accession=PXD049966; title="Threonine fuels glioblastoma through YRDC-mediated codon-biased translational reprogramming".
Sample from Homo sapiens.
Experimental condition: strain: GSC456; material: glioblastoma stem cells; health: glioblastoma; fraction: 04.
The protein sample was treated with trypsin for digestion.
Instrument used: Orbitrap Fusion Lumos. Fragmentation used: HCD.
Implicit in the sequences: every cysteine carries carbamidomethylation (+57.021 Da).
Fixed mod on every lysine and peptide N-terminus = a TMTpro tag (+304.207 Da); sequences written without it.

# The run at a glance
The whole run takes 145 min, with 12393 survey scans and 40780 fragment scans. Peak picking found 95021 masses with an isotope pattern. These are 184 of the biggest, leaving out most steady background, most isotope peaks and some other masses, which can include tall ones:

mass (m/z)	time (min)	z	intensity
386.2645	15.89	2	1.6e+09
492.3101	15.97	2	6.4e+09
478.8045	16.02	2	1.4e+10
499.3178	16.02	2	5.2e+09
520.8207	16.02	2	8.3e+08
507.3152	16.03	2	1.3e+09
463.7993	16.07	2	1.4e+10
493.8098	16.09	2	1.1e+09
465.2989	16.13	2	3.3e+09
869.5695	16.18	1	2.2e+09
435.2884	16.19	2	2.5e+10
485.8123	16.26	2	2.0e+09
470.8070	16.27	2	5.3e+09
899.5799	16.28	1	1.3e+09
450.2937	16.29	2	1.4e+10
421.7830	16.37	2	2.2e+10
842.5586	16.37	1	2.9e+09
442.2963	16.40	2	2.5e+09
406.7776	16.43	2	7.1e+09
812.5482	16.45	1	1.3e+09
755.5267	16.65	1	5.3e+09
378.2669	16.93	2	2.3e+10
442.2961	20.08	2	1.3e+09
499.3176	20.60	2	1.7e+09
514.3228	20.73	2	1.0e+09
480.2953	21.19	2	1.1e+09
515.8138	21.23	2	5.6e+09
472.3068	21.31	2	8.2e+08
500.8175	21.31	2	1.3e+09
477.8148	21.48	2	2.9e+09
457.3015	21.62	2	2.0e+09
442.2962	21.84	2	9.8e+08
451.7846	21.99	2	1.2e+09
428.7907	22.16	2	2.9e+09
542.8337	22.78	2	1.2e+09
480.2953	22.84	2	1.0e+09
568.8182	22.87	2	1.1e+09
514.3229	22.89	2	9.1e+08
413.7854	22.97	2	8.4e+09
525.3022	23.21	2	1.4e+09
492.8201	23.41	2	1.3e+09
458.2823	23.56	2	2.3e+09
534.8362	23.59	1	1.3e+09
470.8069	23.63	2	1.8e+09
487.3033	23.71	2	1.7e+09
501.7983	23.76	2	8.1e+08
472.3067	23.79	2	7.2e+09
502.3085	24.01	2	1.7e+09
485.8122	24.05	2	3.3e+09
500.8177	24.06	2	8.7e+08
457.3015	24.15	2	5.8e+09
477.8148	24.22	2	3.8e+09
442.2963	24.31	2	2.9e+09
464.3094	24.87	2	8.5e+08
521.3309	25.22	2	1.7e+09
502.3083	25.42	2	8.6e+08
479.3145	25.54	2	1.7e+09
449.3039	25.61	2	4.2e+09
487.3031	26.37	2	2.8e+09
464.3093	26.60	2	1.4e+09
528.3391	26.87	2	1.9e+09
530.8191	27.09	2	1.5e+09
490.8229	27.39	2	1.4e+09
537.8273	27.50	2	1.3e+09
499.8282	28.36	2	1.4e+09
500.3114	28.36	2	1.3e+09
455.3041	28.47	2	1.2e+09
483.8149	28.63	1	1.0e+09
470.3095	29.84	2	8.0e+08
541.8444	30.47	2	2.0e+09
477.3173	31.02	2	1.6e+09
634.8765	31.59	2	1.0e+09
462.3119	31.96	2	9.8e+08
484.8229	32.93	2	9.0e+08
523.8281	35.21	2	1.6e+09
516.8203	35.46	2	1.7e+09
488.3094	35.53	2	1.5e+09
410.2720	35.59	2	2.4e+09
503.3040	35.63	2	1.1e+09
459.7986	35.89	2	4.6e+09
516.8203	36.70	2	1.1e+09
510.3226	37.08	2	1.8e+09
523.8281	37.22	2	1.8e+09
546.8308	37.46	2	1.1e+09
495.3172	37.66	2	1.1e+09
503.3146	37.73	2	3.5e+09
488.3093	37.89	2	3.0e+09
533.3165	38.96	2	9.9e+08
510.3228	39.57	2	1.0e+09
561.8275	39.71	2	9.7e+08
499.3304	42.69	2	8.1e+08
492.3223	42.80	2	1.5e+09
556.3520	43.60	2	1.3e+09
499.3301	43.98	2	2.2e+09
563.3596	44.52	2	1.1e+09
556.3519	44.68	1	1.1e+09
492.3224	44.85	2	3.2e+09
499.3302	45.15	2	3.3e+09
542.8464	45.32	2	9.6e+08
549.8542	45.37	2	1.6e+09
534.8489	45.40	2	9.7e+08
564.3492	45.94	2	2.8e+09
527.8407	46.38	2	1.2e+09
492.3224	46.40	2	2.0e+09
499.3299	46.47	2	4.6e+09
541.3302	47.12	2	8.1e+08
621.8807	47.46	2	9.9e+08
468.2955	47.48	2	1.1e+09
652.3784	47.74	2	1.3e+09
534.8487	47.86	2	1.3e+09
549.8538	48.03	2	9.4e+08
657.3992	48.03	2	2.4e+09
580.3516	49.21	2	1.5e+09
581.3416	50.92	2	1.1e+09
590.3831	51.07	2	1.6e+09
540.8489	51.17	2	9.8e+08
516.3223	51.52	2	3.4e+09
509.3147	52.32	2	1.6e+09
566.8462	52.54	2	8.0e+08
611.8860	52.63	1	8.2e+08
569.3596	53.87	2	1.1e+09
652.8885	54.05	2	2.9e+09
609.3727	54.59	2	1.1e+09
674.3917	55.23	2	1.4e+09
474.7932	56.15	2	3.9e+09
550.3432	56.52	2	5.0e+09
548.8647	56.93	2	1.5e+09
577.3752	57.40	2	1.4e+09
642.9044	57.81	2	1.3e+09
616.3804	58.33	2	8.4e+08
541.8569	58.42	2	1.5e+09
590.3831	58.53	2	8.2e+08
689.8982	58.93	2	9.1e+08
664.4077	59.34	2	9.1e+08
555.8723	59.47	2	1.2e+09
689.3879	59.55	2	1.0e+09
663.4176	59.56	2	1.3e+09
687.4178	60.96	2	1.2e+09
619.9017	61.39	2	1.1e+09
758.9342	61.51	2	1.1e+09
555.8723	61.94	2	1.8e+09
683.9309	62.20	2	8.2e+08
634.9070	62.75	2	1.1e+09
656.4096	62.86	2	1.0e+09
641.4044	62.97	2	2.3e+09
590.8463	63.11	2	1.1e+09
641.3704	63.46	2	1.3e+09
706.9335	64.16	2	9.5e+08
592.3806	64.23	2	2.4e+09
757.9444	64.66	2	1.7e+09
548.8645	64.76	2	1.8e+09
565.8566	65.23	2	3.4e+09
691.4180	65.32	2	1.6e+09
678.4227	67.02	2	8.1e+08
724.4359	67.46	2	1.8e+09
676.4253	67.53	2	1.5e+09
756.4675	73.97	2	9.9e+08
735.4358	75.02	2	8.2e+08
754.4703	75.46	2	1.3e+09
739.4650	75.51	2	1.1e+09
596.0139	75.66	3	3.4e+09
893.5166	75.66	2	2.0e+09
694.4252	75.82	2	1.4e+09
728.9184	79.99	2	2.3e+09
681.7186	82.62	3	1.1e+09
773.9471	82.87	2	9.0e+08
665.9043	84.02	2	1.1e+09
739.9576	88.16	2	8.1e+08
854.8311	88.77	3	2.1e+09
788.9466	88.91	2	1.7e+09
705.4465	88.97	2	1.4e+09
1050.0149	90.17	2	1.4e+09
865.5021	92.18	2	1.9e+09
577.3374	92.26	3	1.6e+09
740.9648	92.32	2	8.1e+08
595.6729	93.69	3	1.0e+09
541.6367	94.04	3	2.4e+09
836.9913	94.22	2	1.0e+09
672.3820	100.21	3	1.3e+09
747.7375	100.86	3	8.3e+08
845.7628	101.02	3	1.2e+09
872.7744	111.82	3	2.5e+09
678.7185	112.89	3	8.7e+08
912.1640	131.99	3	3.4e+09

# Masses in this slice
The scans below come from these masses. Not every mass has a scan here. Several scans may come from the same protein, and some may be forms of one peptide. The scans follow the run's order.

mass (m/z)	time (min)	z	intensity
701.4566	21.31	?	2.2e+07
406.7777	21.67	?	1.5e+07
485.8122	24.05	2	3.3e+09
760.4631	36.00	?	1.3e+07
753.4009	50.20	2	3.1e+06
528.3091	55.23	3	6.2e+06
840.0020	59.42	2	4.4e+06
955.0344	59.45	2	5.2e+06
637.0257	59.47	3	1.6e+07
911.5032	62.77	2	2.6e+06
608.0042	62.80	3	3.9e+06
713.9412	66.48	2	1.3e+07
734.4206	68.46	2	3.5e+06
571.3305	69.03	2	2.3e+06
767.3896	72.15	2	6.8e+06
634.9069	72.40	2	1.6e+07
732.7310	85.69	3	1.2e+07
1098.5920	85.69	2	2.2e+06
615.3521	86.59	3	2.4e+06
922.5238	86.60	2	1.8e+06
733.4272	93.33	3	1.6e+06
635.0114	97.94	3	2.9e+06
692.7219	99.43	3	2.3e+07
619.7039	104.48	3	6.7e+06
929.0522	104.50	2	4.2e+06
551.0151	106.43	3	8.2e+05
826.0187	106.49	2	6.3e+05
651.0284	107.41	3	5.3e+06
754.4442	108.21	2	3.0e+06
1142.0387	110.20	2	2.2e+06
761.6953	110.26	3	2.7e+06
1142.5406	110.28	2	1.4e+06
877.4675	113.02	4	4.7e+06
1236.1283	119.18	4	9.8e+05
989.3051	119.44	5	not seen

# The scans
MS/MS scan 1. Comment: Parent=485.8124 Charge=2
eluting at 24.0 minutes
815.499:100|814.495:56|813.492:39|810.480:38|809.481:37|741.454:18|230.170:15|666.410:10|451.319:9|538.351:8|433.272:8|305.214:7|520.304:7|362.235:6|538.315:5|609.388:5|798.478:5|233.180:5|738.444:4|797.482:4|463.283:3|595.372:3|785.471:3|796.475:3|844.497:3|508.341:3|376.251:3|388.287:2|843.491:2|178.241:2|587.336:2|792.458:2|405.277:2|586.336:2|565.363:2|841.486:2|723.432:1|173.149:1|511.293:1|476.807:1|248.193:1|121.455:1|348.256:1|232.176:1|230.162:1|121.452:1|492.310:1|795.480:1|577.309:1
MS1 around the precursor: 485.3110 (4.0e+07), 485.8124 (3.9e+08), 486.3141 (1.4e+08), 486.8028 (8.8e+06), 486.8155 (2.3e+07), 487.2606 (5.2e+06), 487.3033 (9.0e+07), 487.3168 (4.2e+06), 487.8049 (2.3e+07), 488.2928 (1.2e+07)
Rank 1: no peptide assigned

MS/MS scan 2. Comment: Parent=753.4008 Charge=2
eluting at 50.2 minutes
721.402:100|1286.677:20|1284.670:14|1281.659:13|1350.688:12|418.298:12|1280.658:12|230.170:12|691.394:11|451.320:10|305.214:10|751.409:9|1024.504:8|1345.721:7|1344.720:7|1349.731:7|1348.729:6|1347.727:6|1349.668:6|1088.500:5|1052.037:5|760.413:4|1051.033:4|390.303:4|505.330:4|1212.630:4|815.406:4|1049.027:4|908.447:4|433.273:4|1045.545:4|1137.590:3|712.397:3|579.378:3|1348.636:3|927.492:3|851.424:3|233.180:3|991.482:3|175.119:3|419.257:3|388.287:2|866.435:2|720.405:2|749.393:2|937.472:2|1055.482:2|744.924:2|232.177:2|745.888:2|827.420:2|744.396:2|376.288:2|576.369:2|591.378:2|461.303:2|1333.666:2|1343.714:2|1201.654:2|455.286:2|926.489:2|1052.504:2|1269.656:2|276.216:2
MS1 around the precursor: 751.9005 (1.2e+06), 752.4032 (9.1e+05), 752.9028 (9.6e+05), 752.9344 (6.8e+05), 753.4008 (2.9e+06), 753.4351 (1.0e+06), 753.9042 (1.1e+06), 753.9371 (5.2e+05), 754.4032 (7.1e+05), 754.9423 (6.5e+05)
Rank 1: LSADCGM[Oxidation]K (near certain)
Fragment matches: 721.402 p-CH4SO++ | 418.298 b1 | 691.394 b4 | 451.320 y1 | 305.214 intact tag | 751.409 y4-CH4SO | 1024.504 y7-CH4SO | 1088.500 y7 | 390.303 a1 | 505.330 b2 | 815.406 y4 | 908.447 b6 | 851.424 b5 | 991.482 b7-CH4SO | 866.435 y5-CH4SO | 937.472 y6-CH4SO | 1055.482 b7 | 744.396 p-H2O++ | 576.369 b3 | 591.378 y3-CH4SO

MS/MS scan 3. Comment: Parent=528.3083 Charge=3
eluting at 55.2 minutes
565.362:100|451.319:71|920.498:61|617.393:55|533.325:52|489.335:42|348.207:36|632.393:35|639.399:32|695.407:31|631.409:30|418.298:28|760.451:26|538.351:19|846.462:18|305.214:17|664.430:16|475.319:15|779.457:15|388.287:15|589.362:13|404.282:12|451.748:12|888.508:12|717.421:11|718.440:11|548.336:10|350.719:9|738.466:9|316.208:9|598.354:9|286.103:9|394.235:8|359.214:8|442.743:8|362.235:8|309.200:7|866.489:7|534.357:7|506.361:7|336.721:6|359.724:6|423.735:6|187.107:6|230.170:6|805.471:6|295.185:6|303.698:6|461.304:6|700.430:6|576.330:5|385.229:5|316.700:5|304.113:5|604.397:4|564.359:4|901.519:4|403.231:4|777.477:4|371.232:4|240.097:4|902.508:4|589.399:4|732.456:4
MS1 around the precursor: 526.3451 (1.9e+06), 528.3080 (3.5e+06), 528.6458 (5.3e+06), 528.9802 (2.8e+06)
Rank 1: VEVQQPM[Oxidation]K (near certain)
Fragment matches: 451.319 y1 | 533.325 b2 | 348.207 y3++ | 632.393 b3 | 695.407 y3 | 631.409 y3-CH4SO | 760.451 b4 | 305.214 intact tag | 404.282 b1 | 888.508 b5 | 316.208 y3-CH4SO++ | 598.354 y2 | 534.357 y2-CH4SO | 604.397 a3 | 732.456 a4

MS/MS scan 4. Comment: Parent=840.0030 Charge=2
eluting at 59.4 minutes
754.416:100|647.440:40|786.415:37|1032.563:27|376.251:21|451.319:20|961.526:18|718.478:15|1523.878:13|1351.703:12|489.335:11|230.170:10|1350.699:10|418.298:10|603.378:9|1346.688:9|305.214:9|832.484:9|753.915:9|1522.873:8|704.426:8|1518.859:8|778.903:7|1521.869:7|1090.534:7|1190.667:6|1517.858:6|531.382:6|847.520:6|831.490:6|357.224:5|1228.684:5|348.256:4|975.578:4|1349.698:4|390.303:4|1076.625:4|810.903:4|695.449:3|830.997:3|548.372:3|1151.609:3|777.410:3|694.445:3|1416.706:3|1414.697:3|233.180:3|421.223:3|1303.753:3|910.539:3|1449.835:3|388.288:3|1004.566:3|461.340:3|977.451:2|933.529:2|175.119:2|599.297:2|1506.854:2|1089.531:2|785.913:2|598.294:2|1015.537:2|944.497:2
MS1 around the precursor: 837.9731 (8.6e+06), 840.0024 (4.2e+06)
Rank 1: AINTQEAPVK (near certain)
Fragment matches: 647.440 y3 | 1032.563 b7 | 376.251 b1 | 451.319 y1 | 961.526 b6 | 718.478 y4 | 489.335 b2 | 603.378 b3 | 305.214 intact tag | 832.484 b5 | 704.426 b4 | 1190.667 y8 | 847.520 y5 | 831.490 p-NH3++ | 1228.684 b9 | 348.256 a1 | 975.578 y6 | 1076.625 y7 | 830.997 p-H2O++ | 1303.753 y9 | 1004.566 a7 | 461.340 a2 | 933.529 a6 | 1015.537 b7-NH3 | 944.497 b6-NH3

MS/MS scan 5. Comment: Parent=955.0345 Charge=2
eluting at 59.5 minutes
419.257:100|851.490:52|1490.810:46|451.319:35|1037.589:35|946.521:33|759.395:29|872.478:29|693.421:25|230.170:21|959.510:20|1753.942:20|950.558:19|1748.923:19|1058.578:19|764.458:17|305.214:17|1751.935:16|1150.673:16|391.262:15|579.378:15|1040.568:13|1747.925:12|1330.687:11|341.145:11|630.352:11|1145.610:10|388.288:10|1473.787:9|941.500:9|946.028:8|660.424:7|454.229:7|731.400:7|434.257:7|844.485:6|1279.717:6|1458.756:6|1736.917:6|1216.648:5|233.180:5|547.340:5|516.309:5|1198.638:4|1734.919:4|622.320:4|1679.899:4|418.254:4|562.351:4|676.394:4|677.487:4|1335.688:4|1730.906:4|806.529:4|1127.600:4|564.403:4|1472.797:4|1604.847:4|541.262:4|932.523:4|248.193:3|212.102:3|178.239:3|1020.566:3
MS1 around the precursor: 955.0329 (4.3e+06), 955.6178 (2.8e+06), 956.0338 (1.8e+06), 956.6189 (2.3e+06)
Rank 1: NPNELSVSANQK (near certain)
Fragment matches: 419.257 b1 | 851.490 y5 | 1490.810 y11 | 451.319 y1 | 1037.589 y7 | 946.521 p-NH3++ | 759.395 b4 | 872.478 b5 | 693.421 y3 | 959.510 b6 | 950.558 y6 | 1058.578 b7 | 764.458 y4 | 305.214 intact tag | 1150.673 y8 | 391.262 a1 | 579.378 y2 | 1040.568 b7-H2O | 1330.687 b10 | 341.145 PNE internal | 630.352 b3 | 1145.610 b8 | 1473.787 y11-NH3 | 941.500 b6-H2O | 946.028 p-H2O++ | 454.229 PNEL internal | 731.400 a4 | 844.485 a5 | 1279.717 y9 | 1458.756 b11 | 1216.648 b9 | 516.309 b2 | 1198.638 b9-H2O | 562.351 y2-NH3 | 676.394 y3-NH3 | 1127.600 b8-H2O | 1472.797 y11-H2O | 541.262 PNELS internal | 212.102 PN internal | 1020.566 y7-NH3

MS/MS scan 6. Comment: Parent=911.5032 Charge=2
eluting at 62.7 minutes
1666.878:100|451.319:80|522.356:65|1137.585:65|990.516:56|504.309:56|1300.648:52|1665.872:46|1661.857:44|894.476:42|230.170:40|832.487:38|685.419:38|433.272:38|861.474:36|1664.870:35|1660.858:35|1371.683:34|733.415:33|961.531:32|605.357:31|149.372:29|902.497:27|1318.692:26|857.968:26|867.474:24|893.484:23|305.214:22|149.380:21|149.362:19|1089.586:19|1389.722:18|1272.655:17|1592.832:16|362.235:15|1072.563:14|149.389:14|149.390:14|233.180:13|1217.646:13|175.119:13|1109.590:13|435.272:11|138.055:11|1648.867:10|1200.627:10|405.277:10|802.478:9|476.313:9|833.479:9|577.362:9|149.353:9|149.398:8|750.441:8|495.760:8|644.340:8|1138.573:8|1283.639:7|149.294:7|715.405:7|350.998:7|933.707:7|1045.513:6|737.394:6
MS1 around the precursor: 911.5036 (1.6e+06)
Rank 1: GAATQQEFYAK (near certain)
Fragment matches: 451.319 y1 | 522.356 y2 | 1137.585 b8 | 990.516 b7 | 504.309 b3 | 1300.648 b9 | 832.487 y4 | 685.419 y3 | 433.272 b2 | 861.474 b6 | 1371.683 b10 | 733.415 b5 | 961.531 y5 | 605.357 b4 | 902.497 p-H2O++ | 1318.692 y8 | 305.214 intact tag | 1089.586 y6 | 1389.722 y9 | 1272.655 a9 | 362.235 b1 | 1072.563 y6-NH3 | 1217.646 y7 | 1109.590 a8 | 1200.627 y7-NH3 | 405.277 a2 | 476.313 a3 | 833.479 a6 | 577.362 a4 | 715.405 b5-H2O

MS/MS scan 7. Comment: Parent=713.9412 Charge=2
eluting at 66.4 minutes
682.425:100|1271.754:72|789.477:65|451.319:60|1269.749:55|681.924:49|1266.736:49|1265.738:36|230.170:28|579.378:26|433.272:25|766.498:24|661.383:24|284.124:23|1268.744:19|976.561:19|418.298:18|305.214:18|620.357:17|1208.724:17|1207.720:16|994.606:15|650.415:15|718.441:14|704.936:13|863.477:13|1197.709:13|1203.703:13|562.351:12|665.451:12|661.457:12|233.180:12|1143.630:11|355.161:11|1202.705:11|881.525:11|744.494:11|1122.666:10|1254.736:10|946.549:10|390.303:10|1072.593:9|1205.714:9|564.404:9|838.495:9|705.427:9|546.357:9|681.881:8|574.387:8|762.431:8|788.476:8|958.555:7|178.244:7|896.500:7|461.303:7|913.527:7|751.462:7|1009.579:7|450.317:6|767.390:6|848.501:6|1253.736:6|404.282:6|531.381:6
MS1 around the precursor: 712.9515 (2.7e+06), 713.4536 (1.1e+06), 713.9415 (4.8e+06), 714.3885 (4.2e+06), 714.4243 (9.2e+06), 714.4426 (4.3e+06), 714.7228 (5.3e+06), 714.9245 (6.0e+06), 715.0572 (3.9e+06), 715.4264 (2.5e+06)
Rank 1: QLDTTLK (near certain)
Fragment matches: 451.319 y1 | 433.272 b1 | 766.498 y4 | 661.383 b3 | 976.561 b6 | 305.214 intact tag | 994.606 y6 | 704.936 p-H2O++ | 863.477 b5 | 665.451 y3 | 881.525 y5 | 564.404 y2 | 705.427 p-NH3++ | 546.357 b2 | 762.431 b4 | 958.555 b6-H2O
Probable co-eluting peptide: VGLSGAPADACSTAQK [z=3] - 461.303 b2 | 574.387 b3 | 579.378 y2 | 650.415 y3 | 718.441 b5 | 751.462 y4 | 789.477 b6 | 838.495 y5 | 1072.593 b9 | 1143.630 b10

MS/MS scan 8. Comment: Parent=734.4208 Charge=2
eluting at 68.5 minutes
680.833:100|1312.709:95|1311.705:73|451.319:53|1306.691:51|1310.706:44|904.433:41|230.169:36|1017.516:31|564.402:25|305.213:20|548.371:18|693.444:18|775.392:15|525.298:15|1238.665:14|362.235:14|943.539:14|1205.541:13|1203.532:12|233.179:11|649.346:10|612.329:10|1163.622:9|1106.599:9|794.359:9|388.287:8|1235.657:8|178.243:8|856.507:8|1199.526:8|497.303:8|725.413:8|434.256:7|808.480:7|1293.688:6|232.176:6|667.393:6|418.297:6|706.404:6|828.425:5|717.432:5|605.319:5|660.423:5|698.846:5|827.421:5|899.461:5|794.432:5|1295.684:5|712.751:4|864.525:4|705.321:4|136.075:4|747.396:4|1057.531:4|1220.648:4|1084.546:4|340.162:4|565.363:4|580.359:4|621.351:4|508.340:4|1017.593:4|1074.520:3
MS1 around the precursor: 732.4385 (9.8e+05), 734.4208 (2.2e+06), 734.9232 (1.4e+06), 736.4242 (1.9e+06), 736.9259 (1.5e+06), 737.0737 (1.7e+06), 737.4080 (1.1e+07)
Rank 1: GYSYELK (near certain)
Fragment matches: 451.319 y1 | 904.433 b5 | 1017.516 b6 | 564.402 y2 | 305.213 intact tag | 693.444 y3 | 775.392 b4 | 525.298 b2 | 362.235 b1 | 943.539 y5 | 612.329 b3 | 1106.599 y6 | 856.507 y4 | 497.303 a2 | 725.413 p-H2O++ | 136.075 imm Y | 747.396 a4

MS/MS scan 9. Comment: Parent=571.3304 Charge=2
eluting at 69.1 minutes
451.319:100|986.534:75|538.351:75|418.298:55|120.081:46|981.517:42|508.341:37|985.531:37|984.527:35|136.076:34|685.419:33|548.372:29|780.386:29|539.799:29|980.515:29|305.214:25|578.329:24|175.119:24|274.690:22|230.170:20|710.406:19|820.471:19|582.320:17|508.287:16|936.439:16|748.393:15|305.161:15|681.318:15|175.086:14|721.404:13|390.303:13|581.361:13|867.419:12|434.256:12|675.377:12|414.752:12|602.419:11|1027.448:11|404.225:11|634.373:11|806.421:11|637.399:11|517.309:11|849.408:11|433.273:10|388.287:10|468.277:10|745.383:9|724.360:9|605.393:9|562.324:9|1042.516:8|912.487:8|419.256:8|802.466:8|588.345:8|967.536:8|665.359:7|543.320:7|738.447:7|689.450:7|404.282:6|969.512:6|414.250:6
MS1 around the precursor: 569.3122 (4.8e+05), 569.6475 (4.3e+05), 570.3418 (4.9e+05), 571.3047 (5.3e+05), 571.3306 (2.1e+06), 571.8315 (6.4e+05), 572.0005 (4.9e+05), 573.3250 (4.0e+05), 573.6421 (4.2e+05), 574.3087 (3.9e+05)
Rank 1: LSESVFR (very likely)
Fragment matches: 418.298 b1 | 120.081 imm F | 305.214 intact tag | 175.119 y1 | 820.471 b5 | 508.287 y4 | 305.161 y2-NH3 | 721.404 b4 | 390.303 a1 | 404.225 y3-NH3 | 634.373 b3 | 724.360 y6 | 562.324 p-H2O++ | 802.466 b5-H2O | 967.536 b6

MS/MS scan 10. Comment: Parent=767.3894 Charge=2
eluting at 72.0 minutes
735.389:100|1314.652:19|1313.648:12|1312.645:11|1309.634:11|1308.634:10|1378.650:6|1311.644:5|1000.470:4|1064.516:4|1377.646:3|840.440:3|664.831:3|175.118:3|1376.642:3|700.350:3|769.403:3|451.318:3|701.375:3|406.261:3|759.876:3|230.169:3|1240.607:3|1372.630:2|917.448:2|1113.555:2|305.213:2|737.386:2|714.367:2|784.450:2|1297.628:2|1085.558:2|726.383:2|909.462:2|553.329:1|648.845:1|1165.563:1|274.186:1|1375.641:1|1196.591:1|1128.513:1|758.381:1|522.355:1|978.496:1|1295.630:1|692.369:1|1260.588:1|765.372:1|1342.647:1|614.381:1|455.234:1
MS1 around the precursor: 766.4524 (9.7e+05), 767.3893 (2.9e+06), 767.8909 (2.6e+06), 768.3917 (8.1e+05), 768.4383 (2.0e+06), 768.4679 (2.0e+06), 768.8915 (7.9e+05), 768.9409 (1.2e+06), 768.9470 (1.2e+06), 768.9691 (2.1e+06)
Rank 1: TFSEACLM[Oxidation]VR (very likely)
Fragment matches: 735.389 p-CH4SO++ | 1000.470 b6 | 1064.516 y9-CH4SO | 840.440 b5 | 175.118 y1 | 769.403 b4 | 701.375 y6-CH4SO | 406.261 b1 | 917.448 y8-CH4SO | 1113.555 b7 | 305.213 intact tag | 1085.558 a7 | 553.329 b2 | 274.186 y2 | 1196.591 b8-CH4SO | 1128.513 y9 | 758.381 p-H2O++ | 1260.588 b8 | 765.372 y6

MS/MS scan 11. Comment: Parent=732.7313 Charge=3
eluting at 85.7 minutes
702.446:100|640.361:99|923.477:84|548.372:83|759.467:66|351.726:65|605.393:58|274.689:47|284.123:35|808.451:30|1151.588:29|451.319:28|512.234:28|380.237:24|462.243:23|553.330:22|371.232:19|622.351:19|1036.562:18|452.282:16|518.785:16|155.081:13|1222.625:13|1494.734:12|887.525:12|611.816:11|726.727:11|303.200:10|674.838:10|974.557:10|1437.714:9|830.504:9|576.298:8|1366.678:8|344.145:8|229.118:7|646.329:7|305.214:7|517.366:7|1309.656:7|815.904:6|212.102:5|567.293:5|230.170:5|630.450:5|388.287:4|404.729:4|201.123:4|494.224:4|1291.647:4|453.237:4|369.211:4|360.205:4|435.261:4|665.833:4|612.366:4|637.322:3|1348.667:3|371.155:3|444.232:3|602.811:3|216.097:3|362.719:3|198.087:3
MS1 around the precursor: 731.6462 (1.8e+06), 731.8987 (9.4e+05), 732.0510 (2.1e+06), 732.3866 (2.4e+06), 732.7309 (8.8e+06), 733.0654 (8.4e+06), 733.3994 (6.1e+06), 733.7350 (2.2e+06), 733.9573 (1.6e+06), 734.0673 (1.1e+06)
Rank 1: FTSPADLDASGAGPGPK (near certain)
Fragment matches: 702.446 y4 | 640.361 b3 | 923.477 b6 | 548.372 y2 | 759.467 y5 | 351.726 y4++ | 605.393 y3 | 274.689 y2++ | 284.123 PAD internal | 808.451 b5 | 1151.588 b8 | 451.319 y1 | 512.234 PADLD internal | 380.237 y5++ | 553.330 b2 | 622.351 b3-H2O | 1036.562 b7 | 452.282 b1 | 155.081 GP internal | 1222.625 b9 | 1494.734 b13 | 887.525 y7 | 726.727 p-H2O+++ | 303.200 y3++ | 974.557 y8 | 1437.714 b12 | 830.504 y6 | 1366.678 b11 | 344.145 DLD internal | 229.118 DL internal | 305.214 intact tag | 1309.656 b10 | 212.102 GPG internal | 201.123 DL-CO internal | 1291.647 b10-H2O | 612.366 a3 | 1348.667 b11-H2O | 371.155 SPAD internal | 216.097 ASG internal | 198.087 ASG-H2O internal

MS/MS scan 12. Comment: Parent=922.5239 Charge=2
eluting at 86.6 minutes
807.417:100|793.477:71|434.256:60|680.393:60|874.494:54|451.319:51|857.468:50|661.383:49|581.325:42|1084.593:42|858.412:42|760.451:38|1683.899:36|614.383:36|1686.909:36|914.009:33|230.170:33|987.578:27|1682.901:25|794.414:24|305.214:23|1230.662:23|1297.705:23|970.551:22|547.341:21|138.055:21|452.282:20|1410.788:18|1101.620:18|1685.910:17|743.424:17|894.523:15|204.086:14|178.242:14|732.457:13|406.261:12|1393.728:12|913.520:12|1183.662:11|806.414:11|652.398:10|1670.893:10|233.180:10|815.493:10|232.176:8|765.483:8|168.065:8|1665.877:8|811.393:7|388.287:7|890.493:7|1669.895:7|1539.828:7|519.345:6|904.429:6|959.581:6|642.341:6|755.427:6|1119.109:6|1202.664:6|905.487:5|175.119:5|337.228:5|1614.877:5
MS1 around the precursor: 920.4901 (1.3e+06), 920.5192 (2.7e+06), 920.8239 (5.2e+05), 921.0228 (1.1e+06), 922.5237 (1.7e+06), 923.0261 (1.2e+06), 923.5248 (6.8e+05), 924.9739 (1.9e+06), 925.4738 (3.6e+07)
Rank 1: EINVNINEYK (near certain)
Fragment matches: 434.256 b1 | 874.494 b5 | 451.319 y1 | 857.468 y4 | 661.383 b3 | 1084.593 y6 | 760.451 b4 | 614.383 y2 | 914.009 p-NH3++ | 987.578 b6 | 305.214 intact tag | 1230.662 b8 | 1297.705 y8 | 970.551 y5 | 547.341 b2 | 1410.788 y9 | 1101.620 b7 | 743.424 y3 | 732.457 a4 | 406.261 a1 | 1393.728 b9 | 913.520 p-H2O++ | 1183.662 y7 | 519.345 a2 | 959.581 a6 | 1202.664 a8

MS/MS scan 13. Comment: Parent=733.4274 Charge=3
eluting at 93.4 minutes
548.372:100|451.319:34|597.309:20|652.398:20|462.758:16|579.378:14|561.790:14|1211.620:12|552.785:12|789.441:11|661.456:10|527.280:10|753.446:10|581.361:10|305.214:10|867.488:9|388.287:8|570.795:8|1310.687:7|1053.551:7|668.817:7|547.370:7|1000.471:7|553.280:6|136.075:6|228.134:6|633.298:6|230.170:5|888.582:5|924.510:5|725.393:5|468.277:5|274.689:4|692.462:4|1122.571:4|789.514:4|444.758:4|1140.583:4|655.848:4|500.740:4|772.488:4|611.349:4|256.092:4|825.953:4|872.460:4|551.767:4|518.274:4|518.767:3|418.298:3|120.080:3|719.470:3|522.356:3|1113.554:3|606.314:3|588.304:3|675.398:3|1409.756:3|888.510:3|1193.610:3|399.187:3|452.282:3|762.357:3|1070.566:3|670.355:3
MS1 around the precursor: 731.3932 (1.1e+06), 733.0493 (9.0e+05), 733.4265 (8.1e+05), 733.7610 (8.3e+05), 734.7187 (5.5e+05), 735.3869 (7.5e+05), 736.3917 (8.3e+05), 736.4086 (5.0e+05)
Rank 1: YIATNGESAVVQLPK (near certain)
Fragment matches: 548.372 y2 | 451.319 y1 | 652.398 b3 | 1211.620 b9 | 661.456 y3 | 753.446 b4 | 581.361 b2 | 305.214 intact tag | 867.488 b5 | 1310.687 b10 | 1053.551 b7 | 136.075 imm Y | 228.134 VQ internal | 888.582 y5 | 924.510 b6 | 468.277 b1 | 274.689 y2++ | 1122.571 b8-H2O | 789.514 y4 | 1140.583 b8 | 772.488 y4-NH3 | 1409.756 b11 | 1193.610 b9-H2O

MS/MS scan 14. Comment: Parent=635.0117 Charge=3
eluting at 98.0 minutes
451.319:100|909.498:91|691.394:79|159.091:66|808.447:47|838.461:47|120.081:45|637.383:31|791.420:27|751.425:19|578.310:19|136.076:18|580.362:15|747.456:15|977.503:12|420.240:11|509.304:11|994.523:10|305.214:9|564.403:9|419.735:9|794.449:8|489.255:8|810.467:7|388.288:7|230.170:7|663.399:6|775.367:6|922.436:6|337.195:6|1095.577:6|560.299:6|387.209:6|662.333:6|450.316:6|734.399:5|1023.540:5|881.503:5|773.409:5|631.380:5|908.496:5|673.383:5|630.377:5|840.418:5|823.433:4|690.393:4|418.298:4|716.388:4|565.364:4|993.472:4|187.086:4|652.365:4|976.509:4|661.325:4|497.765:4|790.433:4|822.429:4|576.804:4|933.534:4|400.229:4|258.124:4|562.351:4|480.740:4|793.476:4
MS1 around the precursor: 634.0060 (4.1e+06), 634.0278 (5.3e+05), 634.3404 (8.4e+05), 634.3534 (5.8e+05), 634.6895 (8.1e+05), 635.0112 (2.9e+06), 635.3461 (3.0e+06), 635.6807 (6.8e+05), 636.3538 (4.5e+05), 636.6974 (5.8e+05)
Rank 1: DGTLFAWGNGEK (near certain)
Fragment matches: 451.319 y1 | 909.498 b6 | 691.394 b4 | 159.091 imm W | 808.447 y5 | 838.461 b5 | 120.081 imm F | 637.383 y3 | 791.420 y5-NH3 | 751.425 y4 | 578.310 b3 | 580.362 y2 | 977.503 y6-NH3 | 420.240 b1 | 994.523 y6 | 305.214 intact tag | 489.255 y6-NH3++ | 810.467 a5 | 663.399 a4 | 1095.577 b7 | 560.299 b3-H2O | 734.399 y4-NH3 | 881.503 a6 | 673.383 b4-H2O | 976.509 y6-H2O | 497.765 y6++ | 790.433 y5-H2O | 258.124 AW internal | 562.351 y2-H2O

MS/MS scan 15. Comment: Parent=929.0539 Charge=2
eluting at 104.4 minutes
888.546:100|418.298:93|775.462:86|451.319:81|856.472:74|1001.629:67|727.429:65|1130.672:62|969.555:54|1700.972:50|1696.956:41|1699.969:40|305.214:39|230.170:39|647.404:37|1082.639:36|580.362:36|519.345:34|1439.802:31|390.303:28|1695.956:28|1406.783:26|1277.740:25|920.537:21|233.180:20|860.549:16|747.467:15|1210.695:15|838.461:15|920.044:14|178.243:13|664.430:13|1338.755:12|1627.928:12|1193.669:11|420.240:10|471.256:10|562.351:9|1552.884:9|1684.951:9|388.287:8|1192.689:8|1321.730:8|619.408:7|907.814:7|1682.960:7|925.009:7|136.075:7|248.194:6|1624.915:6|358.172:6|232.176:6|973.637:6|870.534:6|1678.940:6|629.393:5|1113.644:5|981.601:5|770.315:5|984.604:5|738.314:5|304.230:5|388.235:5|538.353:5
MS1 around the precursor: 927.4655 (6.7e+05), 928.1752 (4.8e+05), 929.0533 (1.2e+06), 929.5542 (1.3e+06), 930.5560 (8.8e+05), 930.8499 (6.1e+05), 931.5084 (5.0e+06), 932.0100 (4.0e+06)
Rank 1: LTQQLIEFEK (near certain)
Fragment matches: 888.546 b5 | 418.298 b1 | 775.462 b4 | 451.319 y1 | 856.472 y4 | 1001.629 b6 | 727.429 y3 | 1130.672 b7 | 969.555 y5 | 305.214 intact tag | 647.404 b3 | 1082.639 y6 | 580.362 y2 | 519.345 b2 | 1439.802 y9 | 390.303 a1 | 1406.783 b9 | 1277.740 b8 | 920.537 p-NH3++ | 860.549 a5 | 747.467 a4 | 1210.695 y7 | 838.461 y4-H2O | 920.044 p-H2O++ | 1338.755 y8 | 1193.669 y7-NH3 | 471.256 TQQL internal | 562.351 y2-H2O | 1192.689 y7-H2O | 1321.730 y8-NH3 | 619.408 a3 | 358.172 TQQ internal | 973.637 a6 | 870.534 b5-H2O | 629.393 b3-H2O | 1113.644 b7-NH3 | 984.604 b6-NH3

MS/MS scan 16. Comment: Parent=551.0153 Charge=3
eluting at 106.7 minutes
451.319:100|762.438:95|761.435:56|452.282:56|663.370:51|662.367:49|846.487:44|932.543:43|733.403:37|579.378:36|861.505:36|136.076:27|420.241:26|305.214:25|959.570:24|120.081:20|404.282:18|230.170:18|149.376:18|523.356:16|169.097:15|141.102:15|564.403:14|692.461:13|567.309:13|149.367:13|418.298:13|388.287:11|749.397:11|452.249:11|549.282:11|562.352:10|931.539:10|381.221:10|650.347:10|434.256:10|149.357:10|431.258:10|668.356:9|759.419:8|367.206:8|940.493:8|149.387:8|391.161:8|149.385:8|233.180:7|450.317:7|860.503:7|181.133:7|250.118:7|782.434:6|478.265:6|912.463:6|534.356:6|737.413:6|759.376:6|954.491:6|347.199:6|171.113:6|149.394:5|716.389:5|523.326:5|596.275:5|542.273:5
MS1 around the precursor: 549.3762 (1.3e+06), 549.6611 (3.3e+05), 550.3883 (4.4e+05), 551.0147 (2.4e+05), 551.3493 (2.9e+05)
Rank 1: ELDALLIQK (near certain)
Fragment matches: 451.319 y1 | 662.367 b3 | 846.487 b5 | 733.403 b4 | 579.378 y2 | 305.214 intact tag | 959.570 b6 | 692.461 y3 | 562.352 y2-NH3 | 434.256 b1

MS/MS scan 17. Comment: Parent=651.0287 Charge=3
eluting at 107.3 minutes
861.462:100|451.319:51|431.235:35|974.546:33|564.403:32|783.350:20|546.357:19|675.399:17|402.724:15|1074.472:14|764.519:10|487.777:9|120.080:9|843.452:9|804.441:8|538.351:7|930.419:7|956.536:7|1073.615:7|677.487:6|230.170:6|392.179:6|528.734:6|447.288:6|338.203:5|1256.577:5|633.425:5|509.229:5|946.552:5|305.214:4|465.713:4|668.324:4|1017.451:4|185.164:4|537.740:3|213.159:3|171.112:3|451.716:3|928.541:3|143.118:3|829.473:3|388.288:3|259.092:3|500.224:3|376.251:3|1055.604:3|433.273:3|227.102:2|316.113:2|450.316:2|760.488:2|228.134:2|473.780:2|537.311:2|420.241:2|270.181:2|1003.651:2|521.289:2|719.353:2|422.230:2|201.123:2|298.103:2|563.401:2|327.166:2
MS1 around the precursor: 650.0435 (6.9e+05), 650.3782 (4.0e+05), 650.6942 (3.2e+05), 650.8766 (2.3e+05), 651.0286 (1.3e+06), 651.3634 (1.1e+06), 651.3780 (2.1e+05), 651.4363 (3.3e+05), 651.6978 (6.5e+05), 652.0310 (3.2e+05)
Rank 1: DTM[Oxidation]DFSGLSLIK (near certain)
Fragment matches: 451.319 y1 | 564.403 y2 | 783.350 b4 | 1074.472 b7 | 764.519 y4 | 120.080 imm F | 930.419 b5 | 677.487 y3 | 1256.577 b9-H2O | 305.214 intact tag | 668.324 b3 | 1017.451 b6 | 420.241 b1 | 1003.651 y7-H2O | 521.289 b2 | 719.353 b4-CH4SO

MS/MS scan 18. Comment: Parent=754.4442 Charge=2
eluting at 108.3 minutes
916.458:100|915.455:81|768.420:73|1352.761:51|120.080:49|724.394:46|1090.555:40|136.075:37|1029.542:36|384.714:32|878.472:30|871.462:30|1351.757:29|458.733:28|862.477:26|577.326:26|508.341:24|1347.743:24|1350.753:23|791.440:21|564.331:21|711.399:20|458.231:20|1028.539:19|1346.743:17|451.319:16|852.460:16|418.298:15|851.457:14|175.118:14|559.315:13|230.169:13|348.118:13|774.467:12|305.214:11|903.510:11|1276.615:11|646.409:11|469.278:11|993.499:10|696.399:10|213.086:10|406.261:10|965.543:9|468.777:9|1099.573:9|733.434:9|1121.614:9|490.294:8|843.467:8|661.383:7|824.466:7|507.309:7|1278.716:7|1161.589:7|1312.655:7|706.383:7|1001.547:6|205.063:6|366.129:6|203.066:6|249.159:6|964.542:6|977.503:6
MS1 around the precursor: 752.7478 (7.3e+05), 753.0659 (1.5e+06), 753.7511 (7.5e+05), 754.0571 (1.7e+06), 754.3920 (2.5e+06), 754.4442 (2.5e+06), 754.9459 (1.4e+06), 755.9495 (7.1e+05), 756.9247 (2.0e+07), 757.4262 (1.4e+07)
Rank 1: LLDEQFAVLR (very likely)
Fragment matches: 120.080 imm F | 862.477 y7 | 418.298 b1 | 175.118 y1 | 305.214 intact tag | 903.510 b5 | 646.409 b3 | 733.434 y6 | 1121.614 b7 | 977.503 y8

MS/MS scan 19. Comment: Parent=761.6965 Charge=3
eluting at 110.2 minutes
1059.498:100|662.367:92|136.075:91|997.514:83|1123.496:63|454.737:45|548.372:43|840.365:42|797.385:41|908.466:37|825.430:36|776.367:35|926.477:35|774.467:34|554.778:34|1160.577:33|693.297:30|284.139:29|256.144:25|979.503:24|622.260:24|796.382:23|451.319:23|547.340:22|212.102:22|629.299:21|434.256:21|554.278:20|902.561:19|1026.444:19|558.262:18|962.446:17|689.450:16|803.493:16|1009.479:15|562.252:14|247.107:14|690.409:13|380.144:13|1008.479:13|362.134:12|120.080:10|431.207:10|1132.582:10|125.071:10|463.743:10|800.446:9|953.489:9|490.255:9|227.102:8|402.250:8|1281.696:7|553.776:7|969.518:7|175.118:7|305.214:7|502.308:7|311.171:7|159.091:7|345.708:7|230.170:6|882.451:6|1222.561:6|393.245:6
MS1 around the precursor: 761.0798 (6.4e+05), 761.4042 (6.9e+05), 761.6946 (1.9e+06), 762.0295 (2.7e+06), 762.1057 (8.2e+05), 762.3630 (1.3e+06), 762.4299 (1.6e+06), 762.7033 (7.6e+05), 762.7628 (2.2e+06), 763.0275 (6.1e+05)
Rank 1: EIDYTAYPWFAGNM[Oxidation]ER (near certain)
Fragment matches: 1059.498 y9-CH4SO | 662.367 b3 | 136.075 imm Y | 997.514 b6 | 1123.496 y9 | 840.365 y7 | 908.466 b5-H2O | 825.430 b4 | 776.367 y7-CH4SO | 926.477 b5 | 1160.577 b7 | 693.297 y6 | 284.139 PW internal | 256.144 PW-CO internal | 979.503 b6-H2O | 622.260 y5 | 547.340 b2 | 629.299 y6-CH4SO | 434.256 b1 | 1026.444 y8 | 558.262 y5-CH4SO | 962.446 y8-CH4SO | 562.252 y9++ | 380.144 DYT internal | 362.134 DYT-H2O internal | 120.080 imm F | 431.207 PWF internal | 1132.582 a7 | 969.518 a6 | 175.118 y1 | 305.214 intact tag | 159.091 imm W | 1222.561 y10-CH4SO

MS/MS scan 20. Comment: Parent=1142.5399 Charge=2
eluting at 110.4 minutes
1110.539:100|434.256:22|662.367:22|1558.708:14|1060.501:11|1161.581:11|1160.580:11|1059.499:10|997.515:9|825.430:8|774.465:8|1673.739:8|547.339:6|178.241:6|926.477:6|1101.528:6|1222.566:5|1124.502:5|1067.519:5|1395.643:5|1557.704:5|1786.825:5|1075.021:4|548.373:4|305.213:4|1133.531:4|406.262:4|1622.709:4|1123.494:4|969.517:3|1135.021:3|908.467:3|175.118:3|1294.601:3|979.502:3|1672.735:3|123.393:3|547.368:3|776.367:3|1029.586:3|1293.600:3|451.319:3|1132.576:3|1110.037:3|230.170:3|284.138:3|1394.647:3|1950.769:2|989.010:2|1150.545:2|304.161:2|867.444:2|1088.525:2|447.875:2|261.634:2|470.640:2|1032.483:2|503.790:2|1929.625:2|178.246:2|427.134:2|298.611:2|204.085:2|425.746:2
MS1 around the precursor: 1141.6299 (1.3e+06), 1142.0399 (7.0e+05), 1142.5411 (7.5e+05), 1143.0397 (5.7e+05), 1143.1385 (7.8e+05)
Rank 1: EIDYTAYPWFAGNM[Oxidation]ER selected as M+1 (likely); alternatively EIDYTAYPW[Oxidation]FAGNMER selected as M+1 (long shot)
Fragment matches, assuming the first: 1110.539 p-CH4SO++ M+1 | 434.256 b1 | 662.367 b3 | 1558.708 y13-CH4SO M+1 | 1060.501 y9-CH4SO M+1 | 1161.581 b7 M+1 | 1160.580 b7 | 1059.499 y9-CH4SO | 997.515 b6 | 825.430 b4 | 1673.739 y14-CH4SO M+1 | 547.339 b2 | 926.477 b5 | 1222.566 y10-CH4SO | 1124.502 y9 M+1 | 1395.643 y12-CH4SO M+1 | 1557.704 y13-CH4SO | 305.213 intact tag | 1133.531 p-NH3++ | 406.262 a1 | 1123.494 y9 | 969.517 a6 | 908.467 b5-H2O | 175.118 y1 | 1294.601 y11-CH4SO M+1 | 979.502 b6-H2O | 1672.735 y14-CH4SO | 776.367 y7-CH4SO | 1293.600 y11-CH4SO | 1132.576 a7 | 1110.037 p-CH4SO++ | 1394.647 y12-CH4SO | 304.161 y2

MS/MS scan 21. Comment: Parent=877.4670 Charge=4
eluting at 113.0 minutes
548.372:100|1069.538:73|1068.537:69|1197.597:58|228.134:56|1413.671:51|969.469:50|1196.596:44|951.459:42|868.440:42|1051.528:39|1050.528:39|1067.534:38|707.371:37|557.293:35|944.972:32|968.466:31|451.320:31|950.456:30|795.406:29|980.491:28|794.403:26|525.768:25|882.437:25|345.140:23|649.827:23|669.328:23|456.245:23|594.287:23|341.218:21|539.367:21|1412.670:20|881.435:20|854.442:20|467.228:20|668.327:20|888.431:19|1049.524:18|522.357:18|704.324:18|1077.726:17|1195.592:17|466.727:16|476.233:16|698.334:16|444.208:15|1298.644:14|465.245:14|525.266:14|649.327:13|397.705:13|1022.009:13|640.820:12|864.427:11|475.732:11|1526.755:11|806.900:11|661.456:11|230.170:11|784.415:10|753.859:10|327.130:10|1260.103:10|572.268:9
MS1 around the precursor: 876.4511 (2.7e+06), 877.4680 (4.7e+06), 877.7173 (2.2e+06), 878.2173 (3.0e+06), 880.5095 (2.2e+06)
Rank 1: TGASYYGEQTLHYIATNGESAVVQLPK selected as M+1 (very likely)
Fragment matches: 548.372 y2 | 944.972 b14++ | 451.320 y1 | 980.491 b15++ | 888.431 b13++ | 1022.009 b16-H2O++ | 806.900 b12++ | 661.456 y3 | 784.415 b5 | 1260.103 b21++

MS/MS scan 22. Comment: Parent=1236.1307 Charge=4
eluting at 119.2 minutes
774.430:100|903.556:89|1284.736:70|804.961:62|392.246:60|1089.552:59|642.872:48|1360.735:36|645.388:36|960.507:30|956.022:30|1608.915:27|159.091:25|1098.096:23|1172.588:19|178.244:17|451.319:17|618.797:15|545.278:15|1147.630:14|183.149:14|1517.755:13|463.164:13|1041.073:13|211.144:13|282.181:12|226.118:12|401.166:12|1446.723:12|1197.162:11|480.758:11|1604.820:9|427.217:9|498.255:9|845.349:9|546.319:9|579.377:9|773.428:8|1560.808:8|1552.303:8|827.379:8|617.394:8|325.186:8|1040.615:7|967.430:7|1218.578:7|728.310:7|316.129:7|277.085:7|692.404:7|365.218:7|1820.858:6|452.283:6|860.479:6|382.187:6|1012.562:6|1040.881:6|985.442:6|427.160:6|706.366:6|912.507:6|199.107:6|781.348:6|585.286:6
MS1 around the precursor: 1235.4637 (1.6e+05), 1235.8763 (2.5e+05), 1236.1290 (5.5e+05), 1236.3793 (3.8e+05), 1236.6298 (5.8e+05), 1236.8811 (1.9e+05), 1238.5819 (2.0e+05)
Rank 1: SPGVEWEM[Oxidation]PLATDSPTSDPTEVVNGISSQPQVPFHPNLQK selected as M+1 (near certain)
Fragment matches: 774.430 b5 | 903.556 y5 | 1284.736 y8 | 804.961 y11++ | 392.246 b1 | 1089.552 b7 | 642.872 y8++ | 1360.735 y22++ | 645.388 b4 | 960.507 b6 | 956.022 y14++ | 1608.915 y11 | 159.091 imm W | 1098.096 y17++ | 1172.588 b8-CH4SO | 451.319 y1 | 1147.630 y18++ | 183.149 PL-CO internal | 1517.755 b11 | 463.164 WEM[Oxidation] internal | 1041.073 y16++ | 211.144 PL internal | 282.181 PLA internal | 226.118 QP internal | 401.166 TDSP internal | 1446.723 b10 | 1197.162 y19++ | 427.217 PTEV internal | 498.255 PLATD internal | 546.319 b3 | 579.377 y2 | 1560.808 y26++ | 1552.303 y26-NH3++ | 617.394 a4 | 325.186 PQV internal | 1040.615 y6 | 1218.578 b8-H2O | 316.129 EW internal | 277.085 EM[Oxidation] internal | 692.404 y9++ | 1820.858 b14 | 452.283 y5++ | 860.479 y12-NH3++ | 382.187 PFH internal | 1012.562 y15++ | 1040.881 y26+++ | 706.366 PQVPFH internal | 912.507 y13++ | 199.107 PT internal | 585.286 PLATDS internal

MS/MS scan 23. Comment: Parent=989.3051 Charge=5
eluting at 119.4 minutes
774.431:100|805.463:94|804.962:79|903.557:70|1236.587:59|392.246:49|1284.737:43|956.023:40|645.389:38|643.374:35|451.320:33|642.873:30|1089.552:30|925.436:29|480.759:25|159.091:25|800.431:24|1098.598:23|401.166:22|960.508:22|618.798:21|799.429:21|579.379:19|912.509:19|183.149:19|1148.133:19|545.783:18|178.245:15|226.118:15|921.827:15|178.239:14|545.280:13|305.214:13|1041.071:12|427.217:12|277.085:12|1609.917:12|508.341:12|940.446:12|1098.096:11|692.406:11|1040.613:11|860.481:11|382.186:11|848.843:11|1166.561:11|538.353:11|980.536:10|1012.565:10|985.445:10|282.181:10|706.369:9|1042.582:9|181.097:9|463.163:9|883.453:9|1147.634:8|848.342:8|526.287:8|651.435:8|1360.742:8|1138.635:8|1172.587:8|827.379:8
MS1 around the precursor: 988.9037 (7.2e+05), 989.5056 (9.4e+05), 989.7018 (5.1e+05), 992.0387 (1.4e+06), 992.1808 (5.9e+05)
Rank 1: SPGVEWEM[Oxidation]PLATDSPTSDPTEVVNGISSQPQVPFHPNLQK selected as M+2 (near certain)
Fragment matches: 774.431 b5 | 805.463 y11++ M+1 | 804.962 y11++ | 903.557 y5 | 1236.587 b8 | 392.246 b1 | 1284.737 y8 | 956.023 y14++ | 645.389 b4 | 643.374 y8++ M+1 | 451.320 y1 | 642.873 y8++ | 1089.552 b7 | 159.091 imm W | 1098.598 y17++ M+1 | 401.166 TDSP internal | 960.508 b6 | 579.379 y2 | 912.509 y13++ | 1148.133 y18++ M+1 | 226.118 QP internal | 305.214 intact tag | 1041.071 y16++ | 427.217 PTEV internal | 277.085 EM[Oxidation] internal | 1098.096 y17++ | 692.406 y9++ | 1040.613 y6 | 860.481 y12-NH3++ | 382.186 PFH internal | 1012.565 y15++ | 282.181 PLA internal | 706.369 PQVPFH internal | 463.163 WEM[Oxidation] internal | 1147.634 y18++ | 526.287 PTEVV internal | 1360.742 y22++ | 1138.635 y18-H2O++ | 1172.587 b8-CH4SO

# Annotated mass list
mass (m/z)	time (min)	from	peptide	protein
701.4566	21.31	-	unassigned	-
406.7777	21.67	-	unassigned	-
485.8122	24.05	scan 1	unassigned	-
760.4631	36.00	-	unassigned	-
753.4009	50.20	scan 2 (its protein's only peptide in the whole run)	LSADCGM[Oxidation]K	RAB39A (rests on one peptide)
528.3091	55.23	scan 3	VEVQQPM[Oxidation]K	a variant or close relative of VAV2
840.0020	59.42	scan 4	AINTQEAPVK	HIP1R
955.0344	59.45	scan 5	NPNELSVSANQK	DNMBP
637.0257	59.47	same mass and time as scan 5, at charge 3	NPNELSVSANQK	DNMBP
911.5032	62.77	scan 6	GAATQQEFYAK	HIP1R
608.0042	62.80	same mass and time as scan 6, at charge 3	GAATQQEFYAK	HIP1R
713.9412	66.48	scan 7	QLDTTLK	VAV2
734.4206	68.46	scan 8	GYSYELK	VAV2
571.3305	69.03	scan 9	LSESVFR	HIP1R
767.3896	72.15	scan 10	TFSEACLM[Oxidation]VR	DAP3
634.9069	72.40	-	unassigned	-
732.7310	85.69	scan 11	FTSPADLDASGAGPGPK	VAV2
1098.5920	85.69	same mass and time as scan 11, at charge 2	FTSPADLDASGAGPGPK	VAV2
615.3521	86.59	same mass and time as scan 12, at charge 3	EINVNINEYK	DNMBP
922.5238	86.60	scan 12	EINVNINEYK	DNMBP
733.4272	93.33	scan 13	YIATNGESAVVQLPK	EIF2A
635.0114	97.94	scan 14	DGTLFAWGNGEK	EIF2A
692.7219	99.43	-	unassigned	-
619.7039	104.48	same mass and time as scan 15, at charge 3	LTQQLIEFEK	DNMBP
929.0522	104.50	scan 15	LTQQLIEFEK	DNMBP
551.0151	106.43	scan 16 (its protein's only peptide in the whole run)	ELDALLIQK	PRR14L (rests on one peptide)
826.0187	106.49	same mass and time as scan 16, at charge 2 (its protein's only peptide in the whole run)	ELDALLIQK	PRR14L (rests on one peptide)
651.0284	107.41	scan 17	DTM[Oxidation]DFSGLSLIK	HIP1R
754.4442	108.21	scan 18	LLDEQFAVLR	HIP1R
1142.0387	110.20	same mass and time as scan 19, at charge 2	EIDYTAYPWFAGNM[Oxidation]ER	VAV2
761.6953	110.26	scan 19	EIDYTAYPWFAGNM[Oxidation]ER	VAV2
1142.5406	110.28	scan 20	EIDYTAYPWFAGNM[Oxidation]ER selected as M+1 (site uncertain)	VAV2
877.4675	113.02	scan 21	TGASYYGEQTLHYIATNGESAVVQLPK selected as M+1	EIF2A
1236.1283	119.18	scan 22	SPGVEWEM[Oxidation]PLATDSPTSDPTEVVNGISSQPQVPFHPNLQK selected as M+1	DNMBP
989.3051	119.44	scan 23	SPGVEWEM[Oxidation]PLATDSPTSDPTEVVNGISSQPQVPFHPNLQK selected as M+2	DNMBP

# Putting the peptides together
- Scans 3, 7, 8, 11, 19 and 20: 5 peptides of Guanine nucleotide exchange factor VAV2 (VAV2, P52735) or of its close relatives.
- Scans 4, 6, 9, 17 and 18: 5 peptides of Huntingtin-interacting protein 1-related protein (HIP1R, O75146). These scans cover residues 38-47, 189-195, 616-625, 854-864 and 964-975 of its 1068 residues.
- Scans 5, 12, 15, 22 and 23: 4 peptides of Dynamin-binding protein (DNMBP, Q6XZF7). These scans cover residues 387-426, 552-561, 959-968 and 1528-1539 of its 1577 residues.
- Scans 13, 14 and 21: 3 peptides of Eukaryotic translation initiation factor 2A (EIF2A, Q9BY44). These scans cover residues 47-58 and 246-272 of its 585 residues.